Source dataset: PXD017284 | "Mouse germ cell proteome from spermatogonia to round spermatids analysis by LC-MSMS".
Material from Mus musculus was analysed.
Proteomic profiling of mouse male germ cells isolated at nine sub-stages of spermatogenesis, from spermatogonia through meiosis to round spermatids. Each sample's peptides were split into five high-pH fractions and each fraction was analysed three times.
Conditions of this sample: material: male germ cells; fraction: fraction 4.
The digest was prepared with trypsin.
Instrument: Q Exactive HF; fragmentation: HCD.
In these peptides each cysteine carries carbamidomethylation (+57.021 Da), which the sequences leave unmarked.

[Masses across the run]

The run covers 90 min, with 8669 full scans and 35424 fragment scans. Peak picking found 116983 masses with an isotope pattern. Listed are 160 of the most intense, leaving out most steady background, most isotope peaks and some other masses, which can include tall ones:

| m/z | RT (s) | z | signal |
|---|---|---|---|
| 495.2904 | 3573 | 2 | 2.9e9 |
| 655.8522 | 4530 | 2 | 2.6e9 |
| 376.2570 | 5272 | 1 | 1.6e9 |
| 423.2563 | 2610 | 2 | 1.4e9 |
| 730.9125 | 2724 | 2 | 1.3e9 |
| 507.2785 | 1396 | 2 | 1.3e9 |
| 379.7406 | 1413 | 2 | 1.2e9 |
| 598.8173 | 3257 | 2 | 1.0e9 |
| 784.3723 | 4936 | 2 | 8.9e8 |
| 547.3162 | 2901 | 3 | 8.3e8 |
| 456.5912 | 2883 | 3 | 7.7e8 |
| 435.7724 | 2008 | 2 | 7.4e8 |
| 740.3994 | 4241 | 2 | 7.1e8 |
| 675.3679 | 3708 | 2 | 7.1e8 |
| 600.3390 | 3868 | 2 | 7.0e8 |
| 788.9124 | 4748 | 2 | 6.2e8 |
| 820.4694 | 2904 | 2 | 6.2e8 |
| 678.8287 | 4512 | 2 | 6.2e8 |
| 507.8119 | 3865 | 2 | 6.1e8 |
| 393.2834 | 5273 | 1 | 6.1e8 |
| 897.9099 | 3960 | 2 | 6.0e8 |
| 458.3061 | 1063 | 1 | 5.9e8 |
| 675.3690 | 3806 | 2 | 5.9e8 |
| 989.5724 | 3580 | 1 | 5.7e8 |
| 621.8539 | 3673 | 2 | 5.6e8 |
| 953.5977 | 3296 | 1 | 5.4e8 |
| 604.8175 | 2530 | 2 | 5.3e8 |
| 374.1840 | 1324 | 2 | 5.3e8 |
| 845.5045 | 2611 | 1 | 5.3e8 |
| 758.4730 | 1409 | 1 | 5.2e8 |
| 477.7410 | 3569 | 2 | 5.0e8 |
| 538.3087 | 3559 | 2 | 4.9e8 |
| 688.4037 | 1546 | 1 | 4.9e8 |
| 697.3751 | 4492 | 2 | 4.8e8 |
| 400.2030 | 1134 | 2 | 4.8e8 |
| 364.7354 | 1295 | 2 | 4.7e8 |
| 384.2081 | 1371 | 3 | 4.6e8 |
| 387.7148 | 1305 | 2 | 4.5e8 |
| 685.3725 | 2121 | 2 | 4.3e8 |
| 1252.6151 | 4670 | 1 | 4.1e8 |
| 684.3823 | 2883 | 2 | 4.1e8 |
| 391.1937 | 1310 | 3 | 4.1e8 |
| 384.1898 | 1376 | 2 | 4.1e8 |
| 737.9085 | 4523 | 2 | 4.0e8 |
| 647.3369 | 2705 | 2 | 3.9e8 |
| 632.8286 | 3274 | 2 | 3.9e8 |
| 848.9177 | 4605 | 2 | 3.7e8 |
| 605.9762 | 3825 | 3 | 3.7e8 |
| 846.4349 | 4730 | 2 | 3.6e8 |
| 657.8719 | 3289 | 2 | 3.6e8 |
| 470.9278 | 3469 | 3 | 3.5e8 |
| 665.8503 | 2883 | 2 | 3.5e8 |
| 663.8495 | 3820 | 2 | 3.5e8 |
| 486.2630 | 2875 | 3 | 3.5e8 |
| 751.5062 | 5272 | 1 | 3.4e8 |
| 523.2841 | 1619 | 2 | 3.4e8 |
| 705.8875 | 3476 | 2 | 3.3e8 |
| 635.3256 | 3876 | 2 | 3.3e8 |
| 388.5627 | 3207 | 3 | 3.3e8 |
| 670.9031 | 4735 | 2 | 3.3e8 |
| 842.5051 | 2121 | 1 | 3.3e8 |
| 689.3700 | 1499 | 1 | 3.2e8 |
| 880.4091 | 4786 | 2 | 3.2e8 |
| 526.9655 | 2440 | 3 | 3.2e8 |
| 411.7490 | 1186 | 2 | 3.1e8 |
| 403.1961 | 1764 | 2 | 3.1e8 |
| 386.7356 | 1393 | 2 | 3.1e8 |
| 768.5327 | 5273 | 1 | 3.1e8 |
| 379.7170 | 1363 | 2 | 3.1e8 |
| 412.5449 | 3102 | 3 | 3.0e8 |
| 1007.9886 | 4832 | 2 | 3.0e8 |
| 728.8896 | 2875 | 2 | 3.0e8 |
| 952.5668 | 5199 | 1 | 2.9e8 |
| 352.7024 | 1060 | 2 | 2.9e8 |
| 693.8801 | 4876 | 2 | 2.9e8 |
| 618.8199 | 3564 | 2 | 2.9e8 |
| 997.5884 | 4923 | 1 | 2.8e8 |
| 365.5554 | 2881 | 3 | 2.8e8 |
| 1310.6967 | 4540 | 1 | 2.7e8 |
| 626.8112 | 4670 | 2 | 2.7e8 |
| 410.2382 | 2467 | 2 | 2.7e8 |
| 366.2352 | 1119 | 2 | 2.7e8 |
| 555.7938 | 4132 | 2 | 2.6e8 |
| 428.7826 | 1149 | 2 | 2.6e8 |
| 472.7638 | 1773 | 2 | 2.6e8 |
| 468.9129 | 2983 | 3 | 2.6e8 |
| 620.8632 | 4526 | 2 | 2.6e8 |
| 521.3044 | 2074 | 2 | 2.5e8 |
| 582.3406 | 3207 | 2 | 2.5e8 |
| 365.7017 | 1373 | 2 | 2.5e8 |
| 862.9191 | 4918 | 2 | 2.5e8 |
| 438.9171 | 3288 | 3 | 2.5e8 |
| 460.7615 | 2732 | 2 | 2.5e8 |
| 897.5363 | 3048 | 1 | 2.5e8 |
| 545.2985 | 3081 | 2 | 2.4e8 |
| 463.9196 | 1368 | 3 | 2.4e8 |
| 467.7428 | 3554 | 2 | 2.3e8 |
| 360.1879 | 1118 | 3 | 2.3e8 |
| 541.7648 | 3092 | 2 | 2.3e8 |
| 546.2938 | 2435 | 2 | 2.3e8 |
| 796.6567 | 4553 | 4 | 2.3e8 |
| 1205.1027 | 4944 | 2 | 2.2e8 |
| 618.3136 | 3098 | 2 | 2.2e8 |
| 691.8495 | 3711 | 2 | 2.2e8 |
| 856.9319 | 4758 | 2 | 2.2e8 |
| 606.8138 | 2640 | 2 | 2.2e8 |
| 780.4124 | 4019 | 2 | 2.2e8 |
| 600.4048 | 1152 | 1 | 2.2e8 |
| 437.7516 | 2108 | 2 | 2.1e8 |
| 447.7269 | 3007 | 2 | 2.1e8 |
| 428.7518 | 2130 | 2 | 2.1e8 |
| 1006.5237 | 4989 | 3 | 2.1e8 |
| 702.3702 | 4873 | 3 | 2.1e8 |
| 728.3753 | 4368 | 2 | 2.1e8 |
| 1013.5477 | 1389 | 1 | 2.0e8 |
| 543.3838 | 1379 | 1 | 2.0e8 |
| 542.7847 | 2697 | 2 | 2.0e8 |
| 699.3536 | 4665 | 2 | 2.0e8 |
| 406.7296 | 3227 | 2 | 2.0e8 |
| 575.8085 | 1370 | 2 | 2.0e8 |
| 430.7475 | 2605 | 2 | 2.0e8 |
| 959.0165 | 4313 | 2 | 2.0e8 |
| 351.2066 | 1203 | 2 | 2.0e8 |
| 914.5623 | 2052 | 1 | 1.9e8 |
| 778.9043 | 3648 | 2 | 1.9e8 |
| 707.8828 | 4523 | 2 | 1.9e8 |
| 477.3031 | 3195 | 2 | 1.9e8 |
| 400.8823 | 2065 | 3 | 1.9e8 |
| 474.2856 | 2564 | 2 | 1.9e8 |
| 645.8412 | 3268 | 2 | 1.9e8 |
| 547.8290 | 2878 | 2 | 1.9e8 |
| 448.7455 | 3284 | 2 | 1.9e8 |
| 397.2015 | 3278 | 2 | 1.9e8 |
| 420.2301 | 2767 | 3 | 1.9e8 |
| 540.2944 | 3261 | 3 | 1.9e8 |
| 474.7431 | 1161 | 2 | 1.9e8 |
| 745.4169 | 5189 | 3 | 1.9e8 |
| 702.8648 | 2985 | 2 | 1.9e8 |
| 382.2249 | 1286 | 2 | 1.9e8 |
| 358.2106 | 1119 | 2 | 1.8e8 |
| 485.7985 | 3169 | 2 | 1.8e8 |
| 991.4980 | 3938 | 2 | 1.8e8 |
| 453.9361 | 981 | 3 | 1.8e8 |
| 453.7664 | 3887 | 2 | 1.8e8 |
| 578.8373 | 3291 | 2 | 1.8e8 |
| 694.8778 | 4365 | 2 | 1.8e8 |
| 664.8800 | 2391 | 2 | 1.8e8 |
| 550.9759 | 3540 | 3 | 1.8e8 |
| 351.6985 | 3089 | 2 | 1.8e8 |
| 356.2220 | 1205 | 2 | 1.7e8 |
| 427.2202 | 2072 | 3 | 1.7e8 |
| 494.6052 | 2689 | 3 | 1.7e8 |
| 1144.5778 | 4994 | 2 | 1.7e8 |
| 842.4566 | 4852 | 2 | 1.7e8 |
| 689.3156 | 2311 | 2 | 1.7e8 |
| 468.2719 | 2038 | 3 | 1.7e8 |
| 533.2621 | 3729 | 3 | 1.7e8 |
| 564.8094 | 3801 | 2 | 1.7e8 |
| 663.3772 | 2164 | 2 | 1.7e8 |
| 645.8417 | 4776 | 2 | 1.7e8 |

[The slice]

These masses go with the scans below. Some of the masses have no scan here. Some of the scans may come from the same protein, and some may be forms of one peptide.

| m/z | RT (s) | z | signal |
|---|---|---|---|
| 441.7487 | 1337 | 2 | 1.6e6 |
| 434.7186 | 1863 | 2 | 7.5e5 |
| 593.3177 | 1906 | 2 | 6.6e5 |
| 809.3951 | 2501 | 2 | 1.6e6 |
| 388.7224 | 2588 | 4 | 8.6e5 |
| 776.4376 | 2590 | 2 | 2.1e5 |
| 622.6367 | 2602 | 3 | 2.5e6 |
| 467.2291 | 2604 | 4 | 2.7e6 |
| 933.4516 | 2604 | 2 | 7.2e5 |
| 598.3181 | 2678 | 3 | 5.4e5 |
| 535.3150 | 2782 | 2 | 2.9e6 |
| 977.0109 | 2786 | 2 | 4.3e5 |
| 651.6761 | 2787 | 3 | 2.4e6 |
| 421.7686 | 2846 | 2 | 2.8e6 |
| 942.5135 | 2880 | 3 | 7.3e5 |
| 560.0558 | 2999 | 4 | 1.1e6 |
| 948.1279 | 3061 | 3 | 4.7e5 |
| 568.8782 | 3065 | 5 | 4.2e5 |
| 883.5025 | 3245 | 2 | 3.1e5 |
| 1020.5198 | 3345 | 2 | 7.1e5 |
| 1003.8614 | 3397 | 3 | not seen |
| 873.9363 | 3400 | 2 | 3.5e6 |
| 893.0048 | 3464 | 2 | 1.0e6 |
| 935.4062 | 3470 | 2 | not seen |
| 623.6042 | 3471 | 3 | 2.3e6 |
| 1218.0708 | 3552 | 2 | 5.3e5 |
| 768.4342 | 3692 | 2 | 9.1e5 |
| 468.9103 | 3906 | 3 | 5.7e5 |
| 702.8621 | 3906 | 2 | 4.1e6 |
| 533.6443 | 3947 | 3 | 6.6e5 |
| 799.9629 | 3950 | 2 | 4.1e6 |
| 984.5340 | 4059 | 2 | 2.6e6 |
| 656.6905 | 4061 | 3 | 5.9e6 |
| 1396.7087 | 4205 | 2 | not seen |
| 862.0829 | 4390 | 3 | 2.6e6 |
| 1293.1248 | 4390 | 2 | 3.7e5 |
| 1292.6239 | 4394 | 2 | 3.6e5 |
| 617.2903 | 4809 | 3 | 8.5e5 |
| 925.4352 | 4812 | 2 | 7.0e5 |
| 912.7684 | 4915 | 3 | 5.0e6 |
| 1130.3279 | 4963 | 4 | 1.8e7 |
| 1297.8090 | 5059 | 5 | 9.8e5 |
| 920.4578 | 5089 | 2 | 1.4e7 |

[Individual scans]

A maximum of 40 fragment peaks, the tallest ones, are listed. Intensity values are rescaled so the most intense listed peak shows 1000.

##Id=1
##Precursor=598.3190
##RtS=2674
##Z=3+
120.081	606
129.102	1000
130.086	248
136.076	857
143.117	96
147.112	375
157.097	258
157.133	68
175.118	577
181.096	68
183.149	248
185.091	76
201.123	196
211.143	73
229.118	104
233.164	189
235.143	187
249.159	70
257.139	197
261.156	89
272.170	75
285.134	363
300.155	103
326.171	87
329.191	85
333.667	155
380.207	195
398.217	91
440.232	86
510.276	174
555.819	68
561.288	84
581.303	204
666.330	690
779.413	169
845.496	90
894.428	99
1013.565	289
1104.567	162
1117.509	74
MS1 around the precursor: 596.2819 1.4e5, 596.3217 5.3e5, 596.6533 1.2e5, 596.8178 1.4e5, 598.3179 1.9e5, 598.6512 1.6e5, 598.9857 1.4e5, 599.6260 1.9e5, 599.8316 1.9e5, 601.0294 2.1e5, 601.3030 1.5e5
Sequence: HFLYKPLDIPEQHR - very strong, 99%
Protein: Vacuolar fusion protein MON1 homolog B (Mon1b, Q8BMQ8)
Annotated peaks: 120.08 (imm(F)); 136.08 (imm(Y)); 175.12 (y1); 183.15 (int(PL-CO)); 201.12 (int(LD-CO)); 211.14 (int(PL)); 229.12 (int(LD)); 257.14 (a2); 285.13 (b2); 326.17 (int(PLD)); 333.67 (y5++); 380.21 (b3-H2O); 398.22 (b3); 440.23 (y3); 561.29 (b4); 666.33 (y5); 779.41 (y6); 894.43 (y7); 1104.57 (y9)

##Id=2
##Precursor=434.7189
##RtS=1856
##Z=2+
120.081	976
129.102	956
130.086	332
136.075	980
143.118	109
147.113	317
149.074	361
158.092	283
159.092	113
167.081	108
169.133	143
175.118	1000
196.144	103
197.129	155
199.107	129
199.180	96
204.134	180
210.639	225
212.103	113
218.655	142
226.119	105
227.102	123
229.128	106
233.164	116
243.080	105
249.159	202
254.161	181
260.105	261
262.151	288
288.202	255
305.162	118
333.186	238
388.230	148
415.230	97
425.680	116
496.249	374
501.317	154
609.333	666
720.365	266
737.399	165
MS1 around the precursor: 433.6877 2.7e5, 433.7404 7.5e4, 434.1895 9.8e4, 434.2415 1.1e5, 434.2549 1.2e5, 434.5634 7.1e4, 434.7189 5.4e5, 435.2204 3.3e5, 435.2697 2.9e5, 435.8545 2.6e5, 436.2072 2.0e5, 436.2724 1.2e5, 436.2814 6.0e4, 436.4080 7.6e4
Sequence: MQLYASR - very strong, 98%
Protein: Taste receptor type 2 member 106 (Tas2r106, Q7M724)
Annotated peaks: 136.08 (imm(Y)); 158.09 (y1-NH3); 175.12 (y1); 243.08 (b2-NH3); 260.11 (b2); 262.15 (y2); 333.19 (y3); 496.25 (y4); 609.33 (y5); 720.37 (y6-NH3); 737.40 (y6)

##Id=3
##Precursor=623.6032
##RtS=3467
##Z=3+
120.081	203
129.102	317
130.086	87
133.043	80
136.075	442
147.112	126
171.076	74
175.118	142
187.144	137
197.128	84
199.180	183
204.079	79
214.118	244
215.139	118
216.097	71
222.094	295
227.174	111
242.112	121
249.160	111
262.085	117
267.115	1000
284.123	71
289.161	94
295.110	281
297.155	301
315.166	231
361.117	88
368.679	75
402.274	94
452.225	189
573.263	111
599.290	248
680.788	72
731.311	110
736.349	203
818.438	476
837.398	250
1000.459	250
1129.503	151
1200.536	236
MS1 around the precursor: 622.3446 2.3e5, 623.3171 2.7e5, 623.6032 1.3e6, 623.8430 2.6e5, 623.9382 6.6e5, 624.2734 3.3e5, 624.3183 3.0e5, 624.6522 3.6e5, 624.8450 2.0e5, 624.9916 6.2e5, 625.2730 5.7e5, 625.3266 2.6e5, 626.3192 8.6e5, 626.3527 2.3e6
Sequence: MYITCAEYTHFYGGR - very strong, 99%
Protein: RING-type E3 ubiquitin-protein ligase PPIL2 (Ppil2, Q9D787)
Annotated peaks: 120.08 (imm(F)); 133.04 (imm(C(cam))); 136.08 (imm(Y)); 175.12 (y1); 187.14 (int(IT-CO)); 197.13 (int(IT-H2O)); 215.14 (int(IT)); 262.09 (int(TC)); 267.12 (a2); 289.16 (y3); 295.11 (b2); 361.12 (int(CAE)); 368.68 (y6++); 452.23 (y4); 599.29 (y5); 680.79 (y11++); 731.31 (y12++); 736.35 (y6); 837.40 (y7); 1000.46 (y8); 1129.50 (y9); 1200.54 (y10)

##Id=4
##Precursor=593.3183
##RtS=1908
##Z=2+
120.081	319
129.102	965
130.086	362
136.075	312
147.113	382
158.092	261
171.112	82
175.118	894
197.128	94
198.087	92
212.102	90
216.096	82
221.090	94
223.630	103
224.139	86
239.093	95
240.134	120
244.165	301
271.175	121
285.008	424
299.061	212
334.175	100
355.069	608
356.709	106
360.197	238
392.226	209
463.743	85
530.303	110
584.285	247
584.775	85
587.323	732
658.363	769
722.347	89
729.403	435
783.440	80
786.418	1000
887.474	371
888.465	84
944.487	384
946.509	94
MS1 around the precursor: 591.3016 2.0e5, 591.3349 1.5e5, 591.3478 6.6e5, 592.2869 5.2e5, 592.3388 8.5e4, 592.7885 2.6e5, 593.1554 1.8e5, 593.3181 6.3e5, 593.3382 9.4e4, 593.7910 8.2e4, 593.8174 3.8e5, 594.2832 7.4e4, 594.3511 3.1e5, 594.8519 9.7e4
Sequence: AGLGTGAAGGIGAGR - very strong, 99%
Protein: Autism susceptibility gene 2 protein homolog (Auts2, A0A087WPF7)
Annotated peaks: 158.09 (y1-NH3); 171.11 (int(GL)); 175.12 (y1); 198.09 (int(GTG-H2O)); 216.10 (int(GTG)); 224.14 (b3-H2O); 360.20 (y4); 463.74 (y12-H2O++); 530.30 (y6); 587.32 (y7); 658.36 (y8); 729.40 (y9); 786.42 (y10); 887.47 (y11); 944.49 (y12)

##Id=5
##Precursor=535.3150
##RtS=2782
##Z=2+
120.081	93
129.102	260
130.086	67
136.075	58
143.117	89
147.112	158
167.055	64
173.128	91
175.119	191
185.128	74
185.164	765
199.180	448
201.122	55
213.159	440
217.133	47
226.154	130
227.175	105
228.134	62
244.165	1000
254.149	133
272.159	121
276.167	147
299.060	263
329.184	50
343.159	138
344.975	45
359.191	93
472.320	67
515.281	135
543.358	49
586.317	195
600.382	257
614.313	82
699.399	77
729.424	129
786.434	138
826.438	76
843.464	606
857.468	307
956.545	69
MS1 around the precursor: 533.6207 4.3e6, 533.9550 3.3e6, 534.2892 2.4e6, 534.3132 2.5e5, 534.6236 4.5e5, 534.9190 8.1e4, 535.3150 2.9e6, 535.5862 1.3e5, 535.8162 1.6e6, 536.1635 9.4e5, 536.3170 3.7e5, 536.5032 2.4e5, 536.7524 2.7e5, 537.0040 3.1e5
Sequence: VLASLAGVDPK - very strong, 99%
Protein: Centrosomal protein of 120 kDa (Cep120, Q7TSG1)
Annotated peaks: 129.10 (y1-H2O); 130.09 (y1-NH3); 147.11 (y1); 173.13 (int(SL-CO)); 185.13 (int(LA)); 185.16 (a2); 201.12 (int(SL)); 213.16 (b2); 226.15 (y2-H2O); 228.13 (int(AGV)); 244.17 (y2); 254.15 (int(LAS-H2O)); 272.16 (int(LAS)); 343.16 (int(AGVD)); 359.19 (y3); 515.28 (y5); 586.32 (y6); 699.40 (y7); 786.43 (y8); 857.47 (y9)

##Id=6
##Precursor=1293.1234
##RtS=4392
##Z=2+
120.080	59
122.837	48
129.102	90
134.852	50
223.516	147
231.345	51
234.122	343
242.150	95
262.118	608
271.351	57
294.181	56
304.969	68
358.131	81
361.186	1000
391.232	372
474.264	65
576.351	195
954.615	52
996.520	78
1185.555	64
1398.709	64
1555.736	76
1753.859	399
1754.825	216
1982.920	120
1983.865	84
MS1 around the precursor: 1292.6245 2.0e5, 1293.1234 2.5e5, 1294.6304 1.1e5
Sequence: NFVIQGGDPTGTGTGGESFWGKPFK via the M+1 peak - strong, 90%
Protein: RING-type E3 ubiquitin-protein ligase PPIL2 (Ppil2, Q9D787)
Annotated peaks: 120.08 (imm(F)); 129.10 (y1-H2O); 234.12 (a2); 242.15 (int(IQ)); 262.12 (b2); 294.18 (y2); 361.19 (b3); 391.23 (y3); 474.26 (b4); 576.35 (y5); 996.52 (y8); 1555.74 (y15); 1753.86 (y17); 1982.92 (y20)

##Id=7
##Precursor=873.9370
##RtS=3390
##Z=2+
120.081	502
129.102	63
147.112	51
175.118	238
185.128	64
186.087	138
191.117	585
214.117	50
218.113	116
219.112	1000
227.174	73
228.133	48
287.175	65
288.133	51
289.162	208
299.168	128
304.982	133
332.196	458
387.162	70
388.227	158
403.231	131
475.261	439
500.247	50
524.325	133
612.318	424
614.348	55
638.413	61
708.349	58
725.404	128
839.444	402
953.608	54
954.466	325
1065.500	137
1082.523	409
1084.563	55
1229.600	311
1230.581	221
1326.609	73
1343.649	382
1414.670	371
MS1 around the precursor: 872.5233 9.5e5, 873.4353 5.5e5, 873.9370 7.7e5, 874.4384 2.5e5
Sequence: AFIANFQDNLHSVNR via the M+1 peak - very strong, 99%
Protein: Mediator of RNA polymerase II transcription subunit 27 (Med27, Q9DB40)
Annotated peaks: 120.08 (imm(F)); 175.12 (y1); 185.13 (int(IA)); 186.09 (int(AN)); 191.12 (a2); 214.12 (int(VN)); 219.11 (b2); 228.13 (int(NL)); 289.16 (y2); 299.17 (int(IAN)); 332.20 (b3); 388.23 (y3); 403.23 (b4); 475.26 (y4); 500.25 (b5-NH3); 612.32 (y5); 725.40 (y6); 839.44 (y7); 954.47 (y8); 1065.50 (y9-NH3); 1082.52 (y9); 1229.60 (y10); 1326.61 (y11-NH3); 1343.65 (y11); 1414.67 (y12)

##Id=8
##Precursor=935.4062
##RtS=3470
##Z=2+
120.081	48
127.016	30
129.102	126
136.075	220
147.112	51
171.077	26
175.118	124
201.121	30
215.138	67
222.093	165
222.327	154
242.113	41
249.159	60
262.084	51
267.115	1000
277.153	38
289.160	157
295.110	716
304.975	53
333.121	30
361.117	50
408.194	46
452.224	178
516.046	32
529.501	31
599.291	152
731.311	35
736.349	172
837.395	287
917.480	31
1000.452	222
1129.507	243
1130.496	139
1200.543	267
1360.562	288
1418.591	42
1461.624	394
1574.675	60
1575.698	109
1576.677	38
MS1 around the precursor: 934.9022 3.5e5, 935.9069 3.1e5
Sequence: MYITCAEYTHFYGGR via the M+1 peak - very strong, 99%
Protein: RING-type E3 ubiquitin-protein ligase PPIL2 (Ppil2, Q9D787)
Annotated peaks: 120.08 (imm(F)); 136.08 (imm(Y)); 175.12 (y1); 215.14 (int(IT)); 249.16 (int(YI-CO)); 262.08 (int(TC)); 267.12 (a2); 277.15 (int(YI)); 289.16 (y3); 295.11 (b2); 333.12 (int(TCA)); 361.12 (int(CAE)); 408.19 (b3); 452.22 (y4); 599.29 (y5); 731.31 (y12++); 736.35 (y6); 837.40 (y7); 1000.45 (y8); 1129.51 (y9); 1200.54 (y10); 1360.56 (y11); 1461.62 (y12); 1574.68 (y13)

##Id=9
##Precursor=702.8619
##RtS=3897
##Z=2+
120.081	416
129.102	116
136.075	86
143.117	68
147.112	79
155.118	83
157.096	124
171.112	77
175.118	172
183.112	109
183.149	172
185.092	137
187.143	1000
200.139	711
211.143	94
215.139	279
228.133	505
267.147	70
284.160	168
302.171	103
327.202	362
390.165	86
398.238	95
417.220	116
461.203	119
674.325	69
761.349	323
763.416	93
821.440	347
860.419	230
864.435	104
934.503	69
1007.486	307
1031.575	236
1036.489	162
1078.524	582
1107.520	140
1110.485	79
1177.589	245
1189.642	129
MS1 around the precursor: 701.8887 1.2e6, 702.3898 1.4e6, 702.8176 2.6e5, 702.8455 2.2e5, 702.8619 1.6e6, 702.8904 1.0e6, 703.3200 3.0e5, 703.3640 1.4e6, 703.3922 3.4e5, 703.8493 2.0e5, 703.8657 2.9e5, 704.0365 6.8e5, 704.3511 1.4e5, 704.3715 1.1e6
Sequence: NLVAFVSQEAGNR - very strong, 99%
Protein: Proteasome assembly chaperone 3 (Psmg3, Q9CZH3)
Annotated peaks: 120.08 (imm(F)); 143.12 (int(VA-CO)); 171.11 (int(VA)); 175.12 (y1); 200.14 (a2); 228.13 (b2); 327.20 (b3); 398.24 (b4); 417.22 (y4); 674.33 (y6); 761.35 (y7); 860.42 (y8); 1007.49 (y9); 1078.52 (y10); 1177.59 (y11)
Probably co-isolated: TISAPLPYEALTK (2+), giving 147.11 (y1); 215.14 (b2); 302.17 (b3); 821.44 (y7); 1031.58 (y9); 1189.64 (y11)

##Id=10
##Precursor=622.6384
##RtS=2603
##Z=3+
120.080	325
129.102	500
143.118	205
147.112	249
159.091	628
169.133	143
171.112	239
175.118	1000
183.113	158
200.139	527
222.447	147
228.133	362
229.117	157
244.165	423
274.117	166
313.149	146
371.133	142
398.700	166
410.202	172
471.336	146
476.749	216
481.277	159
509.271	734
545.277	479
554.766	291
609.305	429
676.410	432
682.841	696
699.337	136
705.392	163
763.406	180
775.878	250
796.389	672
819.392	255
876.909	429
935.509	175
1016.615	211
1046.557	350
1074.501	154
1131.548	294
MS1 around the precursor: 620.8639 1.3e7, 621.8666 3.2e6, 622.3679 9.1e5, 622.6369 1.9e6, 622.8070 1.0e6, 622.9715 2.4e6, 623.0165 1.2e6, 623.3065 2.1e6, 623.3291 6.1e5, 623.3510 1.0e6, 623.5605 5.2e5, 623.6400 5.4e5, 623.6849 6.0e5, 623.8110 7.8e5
Sequence: LN(deam)SWFQHRPPGASPDR - very strong, 98%
Protein: Mannosyl-oligosaccharide glucosidase (Mogs, Q80UM7)
Annotated peaks: 120.08 (imm(F)); 159.09 (imm(W)); 175.12 (y1); 229.12 (b2); 274.12 (int(SW)); 313.15 (int(PGAS)); 398.70 (y8++); 410.20 (int(PPGAS)); 476.75 (y9++); 545.28 (y10++); 609.31 (y11++); 682.84 (y12++); 699.34 (y7); 775.88 (y13++); 796.39 (y8); 819.39 (y14++); 876.91 (y15++)

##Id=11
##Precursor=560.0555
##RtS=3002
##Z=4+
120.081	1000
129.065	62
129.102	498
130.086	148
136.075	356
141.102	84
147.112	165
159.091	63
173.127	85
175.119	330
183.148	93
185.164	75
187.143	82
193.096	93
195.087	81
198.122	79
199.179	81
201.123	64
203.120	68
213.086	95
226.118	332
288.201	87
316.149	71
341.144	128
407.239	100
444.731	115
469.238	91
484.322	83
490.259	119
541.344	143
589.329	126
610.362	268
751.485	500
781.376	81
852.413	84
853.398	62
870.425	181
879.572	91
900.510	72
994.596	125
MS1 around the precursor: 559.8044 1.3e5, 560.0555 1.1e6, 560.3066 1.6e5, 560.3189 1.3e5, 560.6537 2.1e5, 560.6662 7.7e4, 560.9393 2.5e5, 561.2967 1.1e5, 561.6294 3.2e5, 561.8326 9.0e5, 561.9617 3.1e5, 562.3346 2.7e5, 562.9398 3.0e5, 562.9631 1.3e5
Sequence: KSVQPDGSAFPQDKPLGPLVR via the M+1 peak - strong, 90%
Protein: GON-4-like protein (Gon4l, Q9DB00)
Annotated peaks: 120.08 (imm(F)); 175.12 (y1); 198.12 (b2-H2O); 213.09 (int(PD)); 226.12 (int(QP)); 341.14 (int(QPD)); 407.24 (y11+++); 469.24 (int(PQDK)); 484.32 (y4); 541.34 (y5); 610.36 (y11++); 751.49 (y7); 781.38 (b8-H2O); 852.41 (b9-H2O); 853.40 (b9-NH3); 870.43 (b9); 879.57 (y8); 994.60 (y9)

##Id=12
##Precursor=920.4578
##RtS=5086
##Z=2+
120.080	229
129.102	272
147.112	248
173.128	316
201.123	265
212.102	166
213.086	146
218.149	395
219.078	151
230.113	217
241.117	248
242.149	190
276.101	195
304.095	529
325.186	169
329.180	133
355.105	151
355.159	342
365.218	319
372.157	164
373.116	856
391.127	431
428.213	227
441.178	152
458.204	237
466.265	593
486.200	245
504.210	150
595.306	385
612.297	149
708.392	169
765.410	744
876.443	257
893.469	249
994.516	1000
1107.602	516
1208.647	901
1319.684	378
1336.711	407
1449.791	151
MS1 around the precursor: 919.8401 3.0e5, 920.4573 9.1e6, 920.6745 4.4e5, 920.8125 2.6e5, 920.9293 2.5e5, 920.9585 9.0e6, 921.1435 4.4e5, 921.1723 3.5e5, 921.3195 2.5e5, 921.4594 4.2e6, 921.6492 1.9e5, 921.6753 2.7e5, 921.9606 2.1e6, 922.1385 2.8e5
Sequence: DGMSLQTLTQGLETFAK - very strong, 99%
Protein: Magnesium-dependent phosphatase 1 (Mdp1, Q9D967)
Annotated peaks: 120.08 (imm(F)); 129.10 (y1-H2O); 147.11 (y1); 201.12 (y2-NH3); 212.10 (int(QT-H2O)); 218.15 (y2); 219.08 (int(MS)); 230.11 (int(QT)); 242.15 (int(LQ)); 276.10 (a3); 304.10 (b3); 329.18 (int(SLQ)); 365.22 (y3); 373.12 (b4-H2O); 391.13 (b4); 428.21 (int(QGLE)); 466.27 (y4); 486.20 (b5-H2O); 504.21 (b5); 595.31 (y5); 708.39 (y6); 765.41 (y7); 876.44 (y8-NH3); 893.47 (y8); 994.52 (y9); 1107.60 (y10); 1208.65 (y11); 1319.68 (y12-NH3); 1336.71 (y12); 1449.79 (y13)

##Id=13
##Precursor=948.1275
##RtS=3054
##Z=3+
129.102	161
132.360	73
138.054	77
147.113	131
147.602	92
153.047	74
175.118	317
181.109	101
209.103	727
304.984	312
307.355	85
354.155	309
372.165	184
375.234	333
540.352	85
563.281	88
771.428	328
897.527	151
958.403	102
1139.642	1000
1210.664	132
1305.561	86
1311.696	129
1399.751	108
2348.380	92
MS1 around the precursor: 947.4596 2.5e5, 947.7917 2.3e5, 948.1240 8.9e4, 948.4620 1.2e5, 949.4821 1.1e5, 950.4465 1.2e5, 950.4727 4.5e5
Sequence: HAYHTYGQPYSHSTAPSALPALDSIR via the M+2 peak - strong, 90%
Protein: WD repeat-containing protein 81 (Wdr81, Q5ND34)
Annotated peaks: 175.12 (y1); 181.11 (a2); 209.10 (b2); 354.16 (b3-H2O); 372.17 (b3); 375.23 (y3); 771.43 (y7); 958.40 (b8); 1139.64 (y11); 1210.66 (y12); 1305.56 (b11)

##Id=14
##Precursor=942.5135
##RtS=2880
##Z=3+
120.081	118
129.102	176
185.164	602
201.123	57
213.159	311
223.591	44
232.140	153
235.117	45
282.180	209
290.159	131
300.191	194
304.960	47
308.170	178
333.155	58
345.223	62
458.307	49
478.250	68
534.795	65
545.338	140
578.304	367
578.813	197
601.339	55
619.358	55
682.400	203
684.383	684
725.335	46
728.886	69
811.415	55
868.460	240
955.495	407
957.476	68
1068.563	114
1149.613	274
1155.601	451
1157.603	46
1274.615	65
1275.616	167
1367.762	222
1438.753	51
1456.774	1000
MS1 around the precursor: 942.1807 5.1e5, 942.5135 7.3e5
Sequence: no reliable match

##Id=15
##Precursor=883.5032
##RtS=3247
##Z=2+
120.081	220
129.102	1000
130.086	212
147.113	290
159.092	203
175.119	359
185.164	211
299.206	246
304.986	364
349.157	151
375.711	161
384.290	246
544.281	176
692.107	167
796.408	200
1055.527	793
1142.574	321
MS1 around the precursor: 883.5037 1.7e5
Sequence: KGLILVSPPITEEQNK - strong, 90%
Protein: Kinesin-like protein KIF20B (Kif20b, Q80WE4)
Annotated peaks: 129.10 (y1-H2O); 130.09 (y1-NH3); 147.11 (y1); 299.21 (b3); 1055.53 (y9); 1142.57 (y10)

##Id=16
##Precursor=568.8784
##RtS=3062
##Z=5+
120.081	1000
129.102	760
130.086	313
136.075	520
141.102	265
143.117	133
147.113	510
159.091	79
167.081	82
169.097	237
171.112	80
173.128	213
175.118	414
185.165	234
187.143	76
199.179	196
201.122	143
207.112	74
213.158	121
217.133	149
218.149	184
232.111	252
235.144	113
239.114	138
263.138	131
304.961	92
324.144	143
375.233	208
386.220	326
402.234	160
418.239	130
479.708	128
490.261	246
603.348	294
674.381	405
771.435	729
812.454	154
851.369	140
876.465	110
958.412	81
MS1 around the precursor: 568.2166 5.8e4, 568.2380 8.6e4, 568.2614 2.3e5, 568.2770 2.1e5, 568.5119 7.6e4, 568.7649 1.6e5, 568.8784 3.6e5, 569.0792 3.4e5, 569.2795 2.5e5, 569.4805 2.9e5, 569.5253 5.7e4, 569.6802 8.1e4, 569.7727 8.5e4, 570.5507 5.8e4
Sequence: HAYHTYGQPYSHSTAPSALPALDSIR - strong, 90%
Protein: WD repeat-containing protein 81 (Wdr81, Q5ND34)
Annotated peaks: 136.08 (imm(Y)); 175.12 (y1); 375.23 (y3); 386.22 (y7++); 479.71 (b8++); 490.26 (y4); 603.35 (y5); 674.38 (y6); 771.44 (y7); 851.37 (b15++); 958.41 (b8)

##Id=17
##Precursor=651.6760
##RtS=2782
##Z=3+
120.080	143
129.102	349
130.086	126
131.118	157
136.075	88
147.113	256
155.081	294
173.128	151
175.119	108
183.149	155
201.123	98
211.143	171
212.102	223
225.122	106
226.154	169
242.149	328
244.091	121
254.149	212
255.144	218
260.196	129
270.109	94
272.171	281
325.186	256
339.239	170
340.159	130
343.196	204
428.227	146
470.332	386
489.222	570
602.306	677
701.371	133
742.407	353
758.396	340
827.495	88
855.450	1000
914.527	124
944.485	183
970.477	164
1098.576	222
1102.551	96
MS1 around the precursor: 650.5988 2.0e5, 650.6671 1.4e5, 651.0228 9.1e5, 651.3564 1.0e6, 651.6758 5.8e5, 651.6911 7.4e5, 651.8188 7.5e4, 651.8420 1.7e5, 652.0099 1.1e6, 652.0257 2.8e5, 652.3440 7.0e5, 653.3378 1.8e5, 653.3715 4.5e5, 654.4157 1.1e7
Sequence: KPISTTNLQDPGVLGCPR - very strong, 99%
Protein: MKIAA0225 protein (Nup205, Q6ZQG1)
Annotated peaks: 155.08 (int(PG)); 173.13 (int(IS-CO)); 175.12 (y1); 183.15 (int(PI-CO)); 201.12 (int(IS)); 211.14 (int(PI)); 226.15 (b2); 244.09 (int(QD)); 254.15 (int(PGV)); 255.14 (y2-NH3); 270.11 (int(DPG)); 272.17 (y2); 339.24 (b3); 428.23 (y8++); 489.22 (y4); 602.31 (y5); 701.37 (y6); 742.41 (b7); 758.40 (y7); 855.45 (y8); 970.48 (y9); 1098.58 (b10)
Probably co-isolated: IQTLPNQNQSQTQPLLK (3+), giving 147.11 (y1); 242.15 (b2); 260.20 (y2); 343.20 (b3); 470.33 (y4); 827.50 (y7); 914.53 (y8)

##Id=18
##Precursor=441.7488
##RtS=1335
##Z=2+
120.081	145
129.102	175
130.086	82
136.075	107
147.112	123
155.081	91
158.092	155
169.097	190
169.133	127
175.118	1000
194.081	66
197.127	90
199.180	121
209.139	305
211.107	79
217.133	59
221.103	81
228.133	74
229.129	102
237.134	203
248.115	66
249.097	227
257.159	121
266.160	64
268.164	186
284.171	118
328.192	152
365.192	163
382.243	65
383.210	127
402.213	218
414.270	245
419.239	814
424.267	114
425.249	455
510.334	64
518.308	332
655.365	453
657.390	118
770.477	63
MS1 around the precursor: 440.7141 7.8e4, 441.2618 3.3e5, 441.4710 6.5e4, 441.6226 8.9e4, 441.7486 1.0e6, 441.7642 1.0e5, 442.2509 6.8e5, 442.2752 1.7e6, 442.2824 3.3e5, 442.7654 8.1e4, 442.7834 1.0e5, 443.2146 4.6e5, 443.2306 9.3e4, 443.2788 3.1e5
Sequence: VQHVPFR - very strong, 98%
Protein: Kinesin-like protein KIF20B (Kif20b, Q80WE4)
Annotated peaks: 120.08 (imm(F)); 158.09 (y1-NH3); 169.13 (int(VP-CO)); 175.12 (y1); 197.13 (int(VP)); 209.14 (int(HV-CO)); 211.11 (b2-NH3); 228.13 (b2); 237.13 (int(HV)); 365.19 (b3); 402.21 (y3-NH3); 419.24 (y3); 518.31 (y4); 655.37 (y5)

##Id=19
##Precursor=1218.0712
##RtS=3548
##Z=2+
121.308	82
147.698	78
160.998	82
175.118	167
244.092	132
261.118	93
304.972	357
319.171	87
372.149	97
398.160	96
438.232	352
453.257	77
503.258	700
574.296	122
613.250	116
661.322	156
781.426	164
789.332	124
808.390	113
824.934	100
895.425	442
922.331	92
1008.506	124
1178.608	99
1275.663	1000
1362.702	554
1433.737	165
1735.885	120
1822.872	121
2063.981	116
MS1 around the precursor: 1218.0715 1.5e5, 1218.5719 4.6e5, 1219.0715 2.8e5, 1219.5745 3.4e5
Sequence: AGDQPGSSSSQASPGLLSFSAPSGSR - very strong, 99%
Protein: WD repeat-containing protein 81 (Wdr81, Q5ND34)
Annotated peaks: 175.12 (y1); 244.09 (b3); 319.17 (y3); 372.15 (b4); 503.26 (y5); 574.30 (y6); 613.25 (b7); 661.32 (y7); 808.39 (y8); 895.43 (y9); 1008.51 (y10); 1178.61 (y12); 1275.66 (y13); 1362.70 (y14); 1433.74 (y15); 1735.89 (y18); 1822.87 (y19); 2063.98 (y22)

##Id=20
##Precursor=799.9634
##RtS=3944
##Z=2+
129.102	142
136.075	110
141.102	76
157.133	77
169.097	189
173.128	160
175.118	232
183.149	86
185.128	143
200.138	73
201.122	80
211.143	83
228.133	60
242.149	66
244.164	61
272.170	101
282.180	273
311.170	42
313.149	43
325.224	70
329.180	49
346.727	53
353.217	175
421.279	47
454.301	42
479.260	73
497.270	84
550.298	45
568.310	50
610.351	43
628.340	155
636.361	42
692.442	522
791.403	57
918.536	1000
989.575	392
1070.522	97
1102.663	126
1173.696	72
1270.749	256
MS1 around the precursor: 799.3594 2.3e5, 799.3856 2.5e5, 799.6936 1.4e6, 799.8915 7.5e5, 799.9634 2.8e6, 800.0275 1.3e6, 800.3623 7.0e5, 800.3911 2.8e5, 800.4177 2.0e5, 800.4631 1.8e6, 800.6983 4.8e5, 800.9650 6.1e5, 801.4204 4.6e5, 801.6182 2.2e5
Sequence: LAGSPALAPEPPLIPR - very strong, 99%
Protein: WD repeat-containing protein 81 (Wdr81, Q5ND34)
Annotated peaks: 141.10 (int(PA-CO)); 157.13 (a2); 169.10 (int(PA)); 175.12 (y1); 183.15 (int(PL-CO)); 185.13 (b2); 211.14 (int(PL)); 242.15 (b3); 272.17 (y2); 282.18 (int(PAL)); 311.17 (b4-H2O); 313.15 (int(AGSP)); 329.18 (b4); 353.22 (int(PALA)); 421.28 (int(PPLI)); 479.26 (b6-H2O); 497.27 (b6); 610.35 (b7); 692.44 (y6); 918.54 (y8); 989.58 (y9); 1102.66 (y10); 1173.70 (y11); 1270.75 (y12)

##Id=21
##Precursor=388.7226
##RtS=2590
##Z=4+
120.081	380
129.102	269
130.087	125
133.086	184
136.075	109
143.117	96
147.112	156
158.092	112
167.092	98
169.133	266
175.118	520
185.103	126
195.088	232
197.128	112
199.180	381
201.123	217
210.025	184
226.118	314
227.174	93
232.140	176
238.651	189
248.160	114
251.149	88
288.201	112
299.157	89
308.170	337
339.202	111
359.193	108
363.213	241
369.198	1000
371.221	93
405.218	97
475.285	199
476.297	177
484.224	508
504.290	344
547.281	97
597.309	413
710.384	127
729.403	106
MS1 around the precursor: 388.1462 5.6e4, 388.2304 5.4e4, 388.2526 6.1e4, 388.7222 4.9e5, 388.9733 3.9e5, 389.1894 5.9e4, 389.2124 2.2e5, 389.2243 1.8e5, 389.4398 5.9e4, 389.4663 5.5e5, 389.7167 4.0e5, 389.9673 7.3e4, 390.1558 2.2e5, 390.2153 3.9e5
Sequence: IGHPVPQIILN(deam)HGR - very strong, 99%
Protein: Glomulin (Glmn, Q8BZM1)
Annotated peaks: 143.12 (a2); 158.09 (y1-NH3); 167.09 (int(GH-CO)); 169.13 (int(PV-CO)); 175.12 (y1); 185.10 (y3++); 195.09 (int(GH)); 197.13 (int(PV)); 199.18 (int(II-CO)); 226.12 (int(PQ)); 227.17 (int(II)); 232.14 (y2); 299.16 (y5++); 308.17 (b3); 339.20 (int(PQI)); 369.20 (y3); 405.22 (b4); 476.30 (a5); 484.22 (y4); 504.29 (b5); 597.31 (y5); 710.38 (y6); 729.40 (b7)

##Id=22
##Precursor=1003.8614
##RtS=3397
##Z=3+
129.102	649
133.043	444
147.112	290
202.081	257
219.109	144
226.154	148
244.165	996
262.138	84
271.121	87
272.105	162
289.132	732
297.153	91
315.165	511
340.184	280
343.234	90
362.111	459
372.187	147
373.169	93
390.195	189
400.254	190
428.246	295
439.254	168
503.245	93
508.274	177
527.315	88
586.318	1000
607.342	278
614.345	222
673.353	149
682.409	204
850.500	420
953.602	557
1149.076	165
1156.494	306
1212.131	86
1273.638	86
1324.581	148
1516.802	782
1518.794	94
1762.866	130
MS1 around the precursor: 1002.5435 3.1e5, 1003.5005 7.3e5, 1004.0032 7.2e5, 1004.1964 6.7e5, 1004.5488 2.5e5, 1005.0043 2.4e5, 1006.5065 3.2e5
Sequence: LSNLVGKPSENHPLHNSGLLSLDPVQDK via the M+1 peak - strong, 90%
Protein: Mediator of RNA polymerase II transcription subunit 27 (Med27, Q9DB40)
Annotated peaks: 129.10 (y1-H2O); 147.11 (y1); 262.14 (y2); 297.15 (b3-H2O); 315.17 (b3); 372.19 (y3-H2O); 373.17 (y3-NH3); 390.20 (y3); 400.25 (a4); 428.25 (b4); 527.32 (b5); 586.32 (y5); 1149.08 (y21++); 1212.13 (b23++)

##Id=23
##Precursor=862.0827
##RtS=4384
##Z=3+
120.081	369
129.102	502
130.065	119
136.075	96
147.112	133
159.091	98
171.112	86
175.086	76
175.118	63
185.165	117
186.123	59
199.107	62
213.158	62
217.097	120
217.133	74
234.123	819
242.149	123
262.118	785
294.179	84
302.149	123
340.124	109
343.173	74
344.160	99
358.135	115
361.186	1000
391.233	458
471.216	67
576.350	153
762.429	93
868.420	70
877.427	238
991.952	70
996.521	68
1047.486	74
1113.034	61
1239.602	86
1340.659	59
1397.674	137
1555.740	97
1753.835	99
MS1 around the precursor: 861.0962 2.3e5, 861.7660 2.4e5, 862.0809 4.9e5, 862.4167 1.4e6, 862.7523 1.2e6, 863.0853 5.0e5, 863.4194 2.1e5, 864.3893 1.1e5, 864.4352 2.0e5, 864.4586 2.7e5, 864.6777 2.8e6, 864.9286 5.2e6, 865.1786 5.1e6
Sequence: NFVIQGGDPTGTGTGGESFWGKPFK - very strong, 99%
Protein: RING-type E3 ubiquitin-protein ligase PPIL2 (Ppil2, Q9D787)
Annotated peaks: 120.08 (imm(F)); 129.10 (y1-H2O); 147.11 (y1); 159.09 (imm(W)); 171.11 (int(PT-CO)); 185.17 (int(VI-CO)); 186.12 (int(GK)); 199.11 (int(PT)); 213.16 (int(VI)); 234.12 (a2); 242.15 (int(IQ)); 262.12 (b2); 294.18 (y2); 343.17 (b3-H2O); 344.16 (b3-NH3); 358.14 (int(QGGD)); 361.19 (b3); 391.23 (y3); 576.35 (y5); 762.43 (y6); 868.42 (y17-H2O++); 877.43 (y17++); 991.95 (y20++); 996.52 (y8); 1047.49 (y21-NH3++); 1239.60 (y11); 1340.66 (y12); 1397.67 (y13); 1555.74 (y15); 1753.84 (y17)

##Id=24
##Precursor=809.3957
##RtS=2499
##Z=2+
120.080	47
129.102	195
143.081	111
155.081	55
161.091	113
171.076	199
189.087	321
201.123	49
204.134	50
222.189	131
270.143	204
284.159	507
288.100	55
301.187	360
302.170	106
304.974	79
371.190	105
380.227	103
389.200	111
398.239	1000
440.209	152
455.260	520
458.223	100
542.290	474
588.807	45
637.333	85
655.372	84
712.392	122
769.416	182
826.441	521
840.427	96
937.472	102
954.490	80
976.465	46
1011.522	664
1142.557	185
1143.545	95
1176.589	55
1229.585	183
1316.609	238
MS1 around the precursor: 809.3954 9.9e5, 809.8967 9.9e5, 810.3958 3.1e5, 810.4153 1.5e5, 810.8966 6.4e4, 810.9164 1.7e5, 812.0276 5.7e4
Sequence: STLSSMGQGGGLSGPPGK - very strong, 99%
Protein: GON-4-like protein (Gon4l, Q9DB00)
Annotated peaks: 129.10 (y1-H2O); 155.08 (int(GP)); 161.09 (a2); 171.08 (b2-H2O); 189.09 (b2); 201.12 (int(LS)); 204.13 (y2); 284.16 (b3-H2O); 301.19 (y3); 302.17 (b3); 371.19 (b4-H2O); 380.23 (y4-H2O); 389.20 (b4); 398.24 (y4); 455.26 (y5); 458.22 (b5-H2O); 542.29 (y6); 655.37 (y7); 712.39 (y8); 769.42 (y9); 826.44 (y10); 937.47 (y11-NH3); 954.49 (y11); 1011.52 (y12); 1142.56 (y13); 1229.59 (y14); 1316.61 (y15)

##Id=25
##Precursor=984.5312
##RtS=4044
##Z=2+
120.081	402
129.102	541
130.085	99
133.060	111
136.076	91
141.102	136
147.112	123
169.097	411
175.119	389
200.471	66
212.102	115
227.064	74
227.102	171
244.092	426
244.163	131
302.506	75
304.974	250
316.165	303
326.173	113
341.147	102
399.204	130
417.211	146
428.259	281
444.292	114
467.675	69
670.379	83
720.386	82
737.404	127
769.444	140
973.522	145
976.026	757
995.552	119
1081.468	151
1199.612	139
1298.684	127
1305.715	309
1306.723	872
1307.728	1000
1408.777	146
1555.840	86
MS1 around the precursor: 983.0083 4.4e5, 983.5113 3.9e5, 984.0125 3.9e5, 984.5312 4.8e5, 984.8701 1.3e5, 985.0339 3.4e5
Sequence: RGQNIQLYPEVPEVLGR - strong, 90%
Protein: Magnesium-dependent phosphatase 1 (Mdp1, Q9D967)
Annotated peaks: 136.08 (imm(Y)); 175.12 (y1); 326.17 (int(PEV)); 444.29 (y4); 670.38 (y6); 769.44 (y7); 973.52 (b8); 976.03 (parent-NH3++); 995.55 (y9); 1199.61 (b10); 1298.68 (b11)

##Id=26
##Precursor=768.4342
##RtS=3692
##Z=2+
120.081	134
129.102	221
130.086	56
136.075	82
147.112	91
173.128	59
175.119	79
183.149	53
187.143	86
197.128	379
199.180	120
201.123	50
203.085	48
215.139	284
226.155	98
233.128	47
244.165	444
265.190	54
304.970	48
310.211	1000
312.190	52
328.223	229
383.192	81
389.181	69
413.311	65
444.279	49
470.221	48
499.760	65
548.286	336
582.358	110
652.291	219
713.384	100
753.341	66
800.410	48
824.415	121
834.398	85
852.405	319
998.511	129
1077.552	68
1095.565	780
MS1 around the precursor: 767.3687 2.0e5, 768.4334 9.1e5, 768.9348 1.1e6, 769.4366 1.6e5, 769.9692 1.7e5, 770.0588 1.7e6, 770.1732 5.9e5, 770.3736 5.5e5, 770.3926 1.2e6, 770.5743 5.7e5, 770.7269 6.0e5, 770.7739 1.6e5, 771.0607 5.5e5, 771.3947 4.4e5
Sequence: LTLLPPTSPGDTVPK - very strong, 99%
Protein: Mannosyl-oligosaccharide glucosidase (Mogs, Q80UM7)
Annotated peaks: 129.10 (y1-H2O); 130.09 (y1-NH3); 147.11 (y1); 173.13 (int(TV-CO)); 187.14 (a2); 197.13 (b2-H2O); 201.12 (int(TV)); 215.14 (b2); 226.16 (y2-H2O); 244.17 (y2); 310.21 (b3-H2O); 328.22 (b3); 383.19 (int(PPTS)); 444.28 (y4); 470.22 (int(PGDTV)); 499.76 (y10++); 548.29 (y11++); 713.38 (y7); 800.41 (y8); 998.51 (y10); 1077.55 (y11-H2O); 1095.57 (y11)

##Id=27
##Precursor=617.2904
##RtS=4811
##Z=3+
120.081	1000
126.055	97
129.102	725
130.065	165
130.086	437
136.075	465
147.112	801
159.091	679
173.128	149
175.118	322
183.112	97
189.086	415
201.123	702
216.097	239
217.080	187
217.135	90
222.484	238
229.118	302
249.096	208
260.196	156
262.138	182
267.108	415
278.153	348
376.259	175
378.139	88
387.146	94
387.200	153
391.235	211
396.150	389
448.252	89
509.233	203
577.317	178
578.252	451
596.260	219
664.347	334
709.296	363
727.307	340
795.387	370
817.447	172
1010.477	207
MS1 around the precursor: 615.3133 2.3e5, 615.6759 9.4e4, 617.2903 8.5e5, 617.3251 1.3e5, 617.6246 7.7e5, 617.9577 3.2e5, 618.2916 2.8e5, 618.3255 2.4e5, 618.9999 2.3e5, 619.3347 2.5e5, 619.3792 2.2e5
Sequence: EHEISMLSQMSWLMK - very strong, 99%
Protein: MKIAA0225 protein (Nup205, Q6ZQG1)
Annotated peaks: 129.10 (y1-H2O); 130.09 (y1-NH3); 147.11 (y1); 159.09 (imm(W)); 173.13 (int(IS-CO)); 183.11 (int(IS-H2O)); 201.12 (int(IS)); 216.10 (int(SQ)); 249.10 (b2-H2O); 267.11 (b2); 278.15 (y2); 378.14 (b3-H2O); 387.20 (int(SWL)); 391.24 (y3); 396.15 (b3); 509.23 (b4); 577.32 (y4); 578.25 (b5-H2O); 596.26 (b5); 664.35 (y5); 709.30 (b6-H2O); 727.31 (b6); 795.39 (y6); 1010.48 (y8)

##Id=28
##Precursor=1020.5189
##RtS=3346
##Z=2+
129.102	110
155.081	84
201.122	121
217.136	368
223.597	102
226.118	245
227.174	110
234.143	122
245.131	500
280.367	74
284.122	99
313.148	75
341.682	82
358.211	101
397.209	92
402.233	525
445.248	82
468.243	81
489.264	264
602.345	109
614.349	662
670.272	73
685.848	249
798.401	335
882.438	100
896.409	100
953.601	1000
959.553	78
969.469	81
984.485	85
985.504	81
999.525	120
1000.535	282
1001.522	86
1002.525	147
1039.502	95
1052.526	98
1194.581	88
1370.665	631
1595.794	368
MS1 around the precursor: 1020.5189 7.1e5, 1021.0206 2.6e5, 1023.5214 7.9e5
Sequence: MLLSPGAPSGGQDQVLSPASK - strong, 90%
Protein: Apoptosis-stimulating of p53 protein 2 (Tp53bp2, Q8CG79)
Annotated peaks: 129.10 (y1-H2O); 155.08 (int(PG)); 201.12 (int(LS)); 217.14 (a2); 226.12 (int(PGA)); 227.17 (int(LL)); 234.14 (y2); 245.13 (b2); 313.15 (int(SPGA)); 358.21 (b3); 402.23 (y4); 445.25 (b4); 489.26 (y5); 602.35 (y6); 685.85 (y14++); 798.40 (y17++); 1370.67 (y14); 1595.79 (y17)

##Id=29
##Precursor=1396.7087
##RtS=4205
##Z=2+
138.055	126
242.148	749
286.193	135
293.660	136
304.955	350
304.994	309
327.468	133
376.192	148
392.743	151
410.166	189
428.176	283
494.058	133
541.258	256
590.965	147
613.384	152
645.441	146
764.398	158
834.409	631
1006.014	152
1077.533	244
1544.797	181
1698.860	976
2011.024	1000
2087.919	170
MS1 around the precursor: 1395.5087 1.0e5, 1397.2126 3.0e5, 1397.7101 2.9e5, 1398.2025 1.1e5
Sequence: IQIPDSQPQSPGPLGSLSGVGSSGGLSNR - strong, 90%
Protein: WD repeat-containing protein 81 (Wdr81, Q5ND34)
Annotated peaks: 242.15 (b2); 376.19 (y3); 428.18 (int(PDSQ)); 764.40 (b7-H2O); 834.41 (y9); 1006.01 (y22++); 1077.53 (y12); 1544.80 (y17); 1698.86 (y19); 2011.02 (y22)

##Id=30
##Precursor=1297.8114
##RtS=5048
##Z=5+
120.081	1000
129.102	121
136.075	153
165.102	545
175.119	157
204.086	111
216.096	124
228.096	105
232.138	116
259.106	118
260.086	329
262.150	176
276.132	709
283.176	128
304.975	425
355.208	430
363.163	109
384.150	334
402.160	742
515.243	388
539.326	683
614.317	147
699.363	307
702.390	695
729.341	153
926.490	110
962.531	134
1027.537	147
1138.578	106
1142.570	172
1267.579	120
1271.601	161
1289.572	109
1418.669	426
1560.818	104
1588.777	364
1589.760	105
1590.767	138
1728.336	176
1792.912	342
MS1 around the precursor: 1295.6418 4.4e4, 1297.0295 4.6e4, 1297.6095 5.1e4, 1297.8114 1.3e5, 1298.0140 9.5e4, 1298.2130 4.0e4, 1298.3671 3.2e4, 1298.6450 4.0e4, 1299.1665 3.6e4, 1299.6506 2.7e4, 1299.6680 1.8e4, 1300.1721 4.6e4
Sequence: unidentified

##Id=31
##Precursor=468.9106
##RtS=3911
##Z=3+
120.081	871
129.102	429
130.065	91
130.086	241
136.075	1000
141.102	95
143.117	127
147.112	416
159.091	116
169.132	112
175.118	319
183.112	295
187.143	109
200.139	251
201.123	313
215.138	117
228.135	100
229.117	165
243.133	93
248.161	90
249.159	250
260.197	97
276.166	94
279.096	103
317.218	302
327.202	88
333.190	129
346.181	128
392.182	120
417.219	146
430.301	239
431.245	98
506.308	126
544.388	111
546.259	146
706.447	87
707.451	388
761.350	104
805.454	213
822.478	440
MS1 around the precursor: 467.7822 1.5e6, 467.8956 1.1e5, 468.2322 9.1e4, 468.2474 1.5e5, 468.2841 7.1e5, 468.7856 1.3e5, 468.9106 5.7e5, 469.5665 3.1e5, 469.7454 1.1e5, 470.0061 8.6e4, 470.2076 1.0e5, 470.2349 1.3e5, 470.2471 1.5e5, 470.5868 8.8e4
The same neutral mass as scan 9, at another charge and at about the same time. Shared peaks include scan 9's b2, b3, y1, y4 and y7.
Sequence: NLVAFVSQEAGNR - very strong, 99%
Protein: Proteasome assembly chaperone 3 (Psmg3, Q9CZH3)
Annotated peaks: 120.08 (imm(F)); 175.12 (y1); 200.14 (a2); 228.14 (b2); 327.20 (b3); 346.18 (y3); 417.22 (y4); 546.26 (y5); 761.35 (y7)
Probably co-isolated: LDYILGLK (2+), giving 147.11 (y1); 229.12 (b2); 260.20 (y2); 317.22 (y3); 392.18 (b3); 430.30 (y4); 706.45 (y6)

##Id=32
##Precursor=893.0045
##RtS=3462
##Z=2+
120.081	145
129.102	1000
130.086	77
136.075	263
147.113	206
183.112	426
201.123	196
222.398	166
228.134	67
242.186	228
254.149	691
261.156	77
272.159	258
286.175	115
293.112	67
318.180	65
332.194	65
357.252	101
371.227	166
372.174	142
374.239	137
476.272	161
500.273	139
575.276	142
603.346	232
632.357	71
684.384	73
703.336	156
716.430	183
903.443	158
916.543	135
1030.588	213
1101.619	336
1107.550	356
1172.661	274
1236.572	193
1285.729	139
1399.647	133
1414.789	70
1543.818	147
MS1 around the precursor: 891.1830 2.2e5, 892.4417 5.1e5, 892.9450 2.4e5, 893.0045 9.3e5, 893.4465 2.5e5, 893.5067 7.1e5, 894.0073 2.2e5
Sequence: LKEELAANSILTQNLK - very strong, 99%
Protein: Kinesin-like protein KIF20B (Kif20b, Q80WE4)
Annotated peaks: 129.10 (y1-H2O); 130.09 (y1-NH3); 147.11 (y1); 242.19 (b2); 371.23 (b3); 372.17 (int(EEL)); 374.24 (y3); 500.27 (b4); 603.35 (y5); 684.38 (b6); 716.43 (y6); 916.54 (y8); 1030.59 (y9); 1101.62 (y10); 1172.66 (y11); 1414.79 (y13); 1543.82 (y14)

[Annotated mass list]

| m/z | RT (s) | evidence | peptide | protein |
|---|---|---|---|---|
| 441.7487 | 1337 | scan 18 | VQHVPFR | Kif20b |
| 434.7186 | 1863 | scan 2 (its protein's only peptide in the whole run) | MQLYASR | Tas2r106 (rests on one peptide) |
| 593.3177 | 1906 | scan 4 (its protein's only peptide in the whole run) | AGLGTGAAGGIGAGR | Auts2 (rests on one peptide) |
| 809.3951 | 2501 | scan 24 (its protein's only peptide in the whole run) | STLSSMGQGGGLSGPPGK | Gon4l (rests on one peptide) |
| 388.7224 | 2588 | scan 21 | IGHPVPQIILN(deam)HGR | Glmn |
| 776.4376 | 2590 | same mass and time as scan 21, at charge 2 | IGHPVPQIILN(deam)HGR | Glmn |
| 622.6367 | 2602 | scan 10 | LN(deam)SWFQHRPPGASPDR | Mogs |
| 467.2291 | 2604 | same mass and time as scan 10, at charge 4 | LN(deam)SWFQHRPPGASPDR | Mogs |
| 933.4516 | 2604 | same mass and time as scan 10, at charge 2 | LN(deam)SWFQHRPPGASPDR | Mogs |
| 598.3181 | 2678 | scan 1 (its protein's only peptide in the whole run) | HFLYKPLDIPEQHR | Mon1b (rests on one peptide) |
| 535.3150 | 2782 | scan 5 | VLASLAGVDPK | Cep120 |
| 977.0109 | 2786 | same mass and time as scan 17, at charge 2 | KPISTTNLQDPGVLGCPR | Nup205 |
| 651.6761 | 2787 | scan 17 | KPISTTNLQDPGVLGCPR | Nup205 |
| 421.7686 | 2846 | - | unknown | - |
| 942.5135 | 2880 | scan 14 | unknown | - |
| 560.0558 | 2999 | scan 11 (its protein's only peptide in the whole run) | KSVQPDGSAFPQDKPLGPLVR via the M+1 peak | Gon4l (rests on one peptide) |
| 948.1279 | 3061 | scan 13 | HAYHTYGQPYSHSTAPSALPALDSIR via the M+2 peak | Wdr81 |
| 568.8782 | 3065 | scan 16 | HAYHTYGQPYSHSTAPSALPALDSIR | Wdr81 |
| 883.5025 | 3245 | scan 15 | KGLILVSPPITEEQNK | Kif20b |
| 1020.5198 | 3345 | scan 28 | MLLSPGAPSGGQDQVLSPASK | Tp53bp2 |
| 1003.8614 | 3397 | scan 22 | LSNLVGKPSENHPLHNSGLLSLDPVQDK via the M+1 peak | Med27 |
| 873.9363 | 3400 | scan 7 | AFIANFQDNLHSVNR via the M+1 peak | Med27 |
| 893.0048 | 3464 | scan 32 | LKEELAANSILTQNLK | Kif20b |
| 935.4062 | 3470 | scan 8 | MYITCAEYTHFYGGR via the M+1 peak | Ppil2 |
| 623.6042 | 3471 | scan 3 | MYITCAEYTHFYGGR | Ppil2 |
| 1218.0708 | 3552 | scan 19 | AGDQPGSSSSQASPGLLSFSAPSGSR | Wdr81 |
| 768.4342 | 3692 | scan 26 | LTLLPPTSPGDTVPK | Mogs |
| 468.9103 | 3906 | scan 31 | NLVAFVSQEAGNR | Psmg3 |
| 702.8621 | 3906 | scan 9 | NLVAFVSQEAGNR | Psmg3 |
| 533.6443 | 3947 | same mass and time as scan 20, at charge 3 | LAGSPALAPEPPLIPR | Wdr81 |
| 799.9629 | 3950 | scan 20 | LAGSPALAPEPPLIPR | Wdr81 |
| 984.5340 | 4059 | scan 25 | RGQNIQLYPEVPEVLGR | Mdp1 |
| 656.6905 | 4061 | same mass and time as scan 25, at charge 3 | RGQNIQLYPEVPEVLGR | Mdp1 |
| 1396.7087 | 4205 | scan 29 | IQIPDSQPQSPGPLGSLSGVGSSGGLSNR | Wdr81 |
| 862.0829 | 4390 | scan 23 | NFVIQGGDPTGTGTGGESFWGKPFK | Ppil2 |
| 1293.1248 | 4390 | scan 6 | NFVIQGGDPTGTGTGGESFWGKPFK via the M+1 peak | Ppil2 |
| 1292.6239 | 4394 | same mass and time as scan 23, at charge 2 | NFVIQGGDPTGTGTGGESFWGKPFK | Ppil2 |
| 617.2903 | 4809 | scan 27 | EHEISMLSQMSWLMK | Nup205 |
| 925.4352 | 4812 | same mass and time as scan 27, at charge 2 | EHEISMLSQMSWLMK | Nup205 |
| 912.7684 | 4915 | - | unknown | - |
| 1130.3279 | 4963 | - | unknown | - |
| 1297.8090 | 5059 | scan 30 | unknown | - |
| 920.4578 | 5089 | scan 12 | DGMSLQTLTQGLETFAK | Mdp1 |

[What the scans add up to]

- Scans 3, 6, 8 and 23: 2 peptides of RING-type E3 ubiquitin-protein ligase PPIL2 (Ppil2, Q9D787). These scans cover residues 11-25 and 327-351 of its 521 residues.
- Scans 7 and 22: 2 peptides of Mediator of RNA polymerase II transcription subunit 27 (Med27, Q9DB40). These scans cover residues 51-65 and 73-100 of its 311 residues.
- Scans 10 and 26: 2 peptides of Mannosyl-oligosaccharide glucosidase (Mogs, Q80UM7). These scans cover residues 241-255 and 280-295 of its 834 residues.
- Scans 11 and 24: 2 peptides of GON-4-like protein (Gon4l, Q9DB00). These scans cover residues 197-217 and 1436-1453 of its 2260 residues.
- Scans 12 and 25: 2 peptides of Magnesium-dependent phosphatase 1 (Mdp1, Q9D967). These scans cover residues 41-57 and 143-159 of its 164 residues.
- Scans 13, 16, 19, 20 and 29: 4 peptides of WD repeat-containing protein 81 (Wdr81, Q5ND34). These scans cover residues 151-176, 590-605, 670-695 and 1561-1589 of its 1934 residues.
- Scans 15, 18 and 32: 3 peptides of Kinesin-like protein KIF20B (Kif20b, Q80WE4). These scans cover residues 424-430, 800-815 and 1213-1228 of its 1774 residues.
- Scans 17 and 27: 2 peptides of MKIAA0225 protein (Nup205, Q6ZQG1). These scans cover residues 1072-1089 and 1163-1177 of its 2067 residues.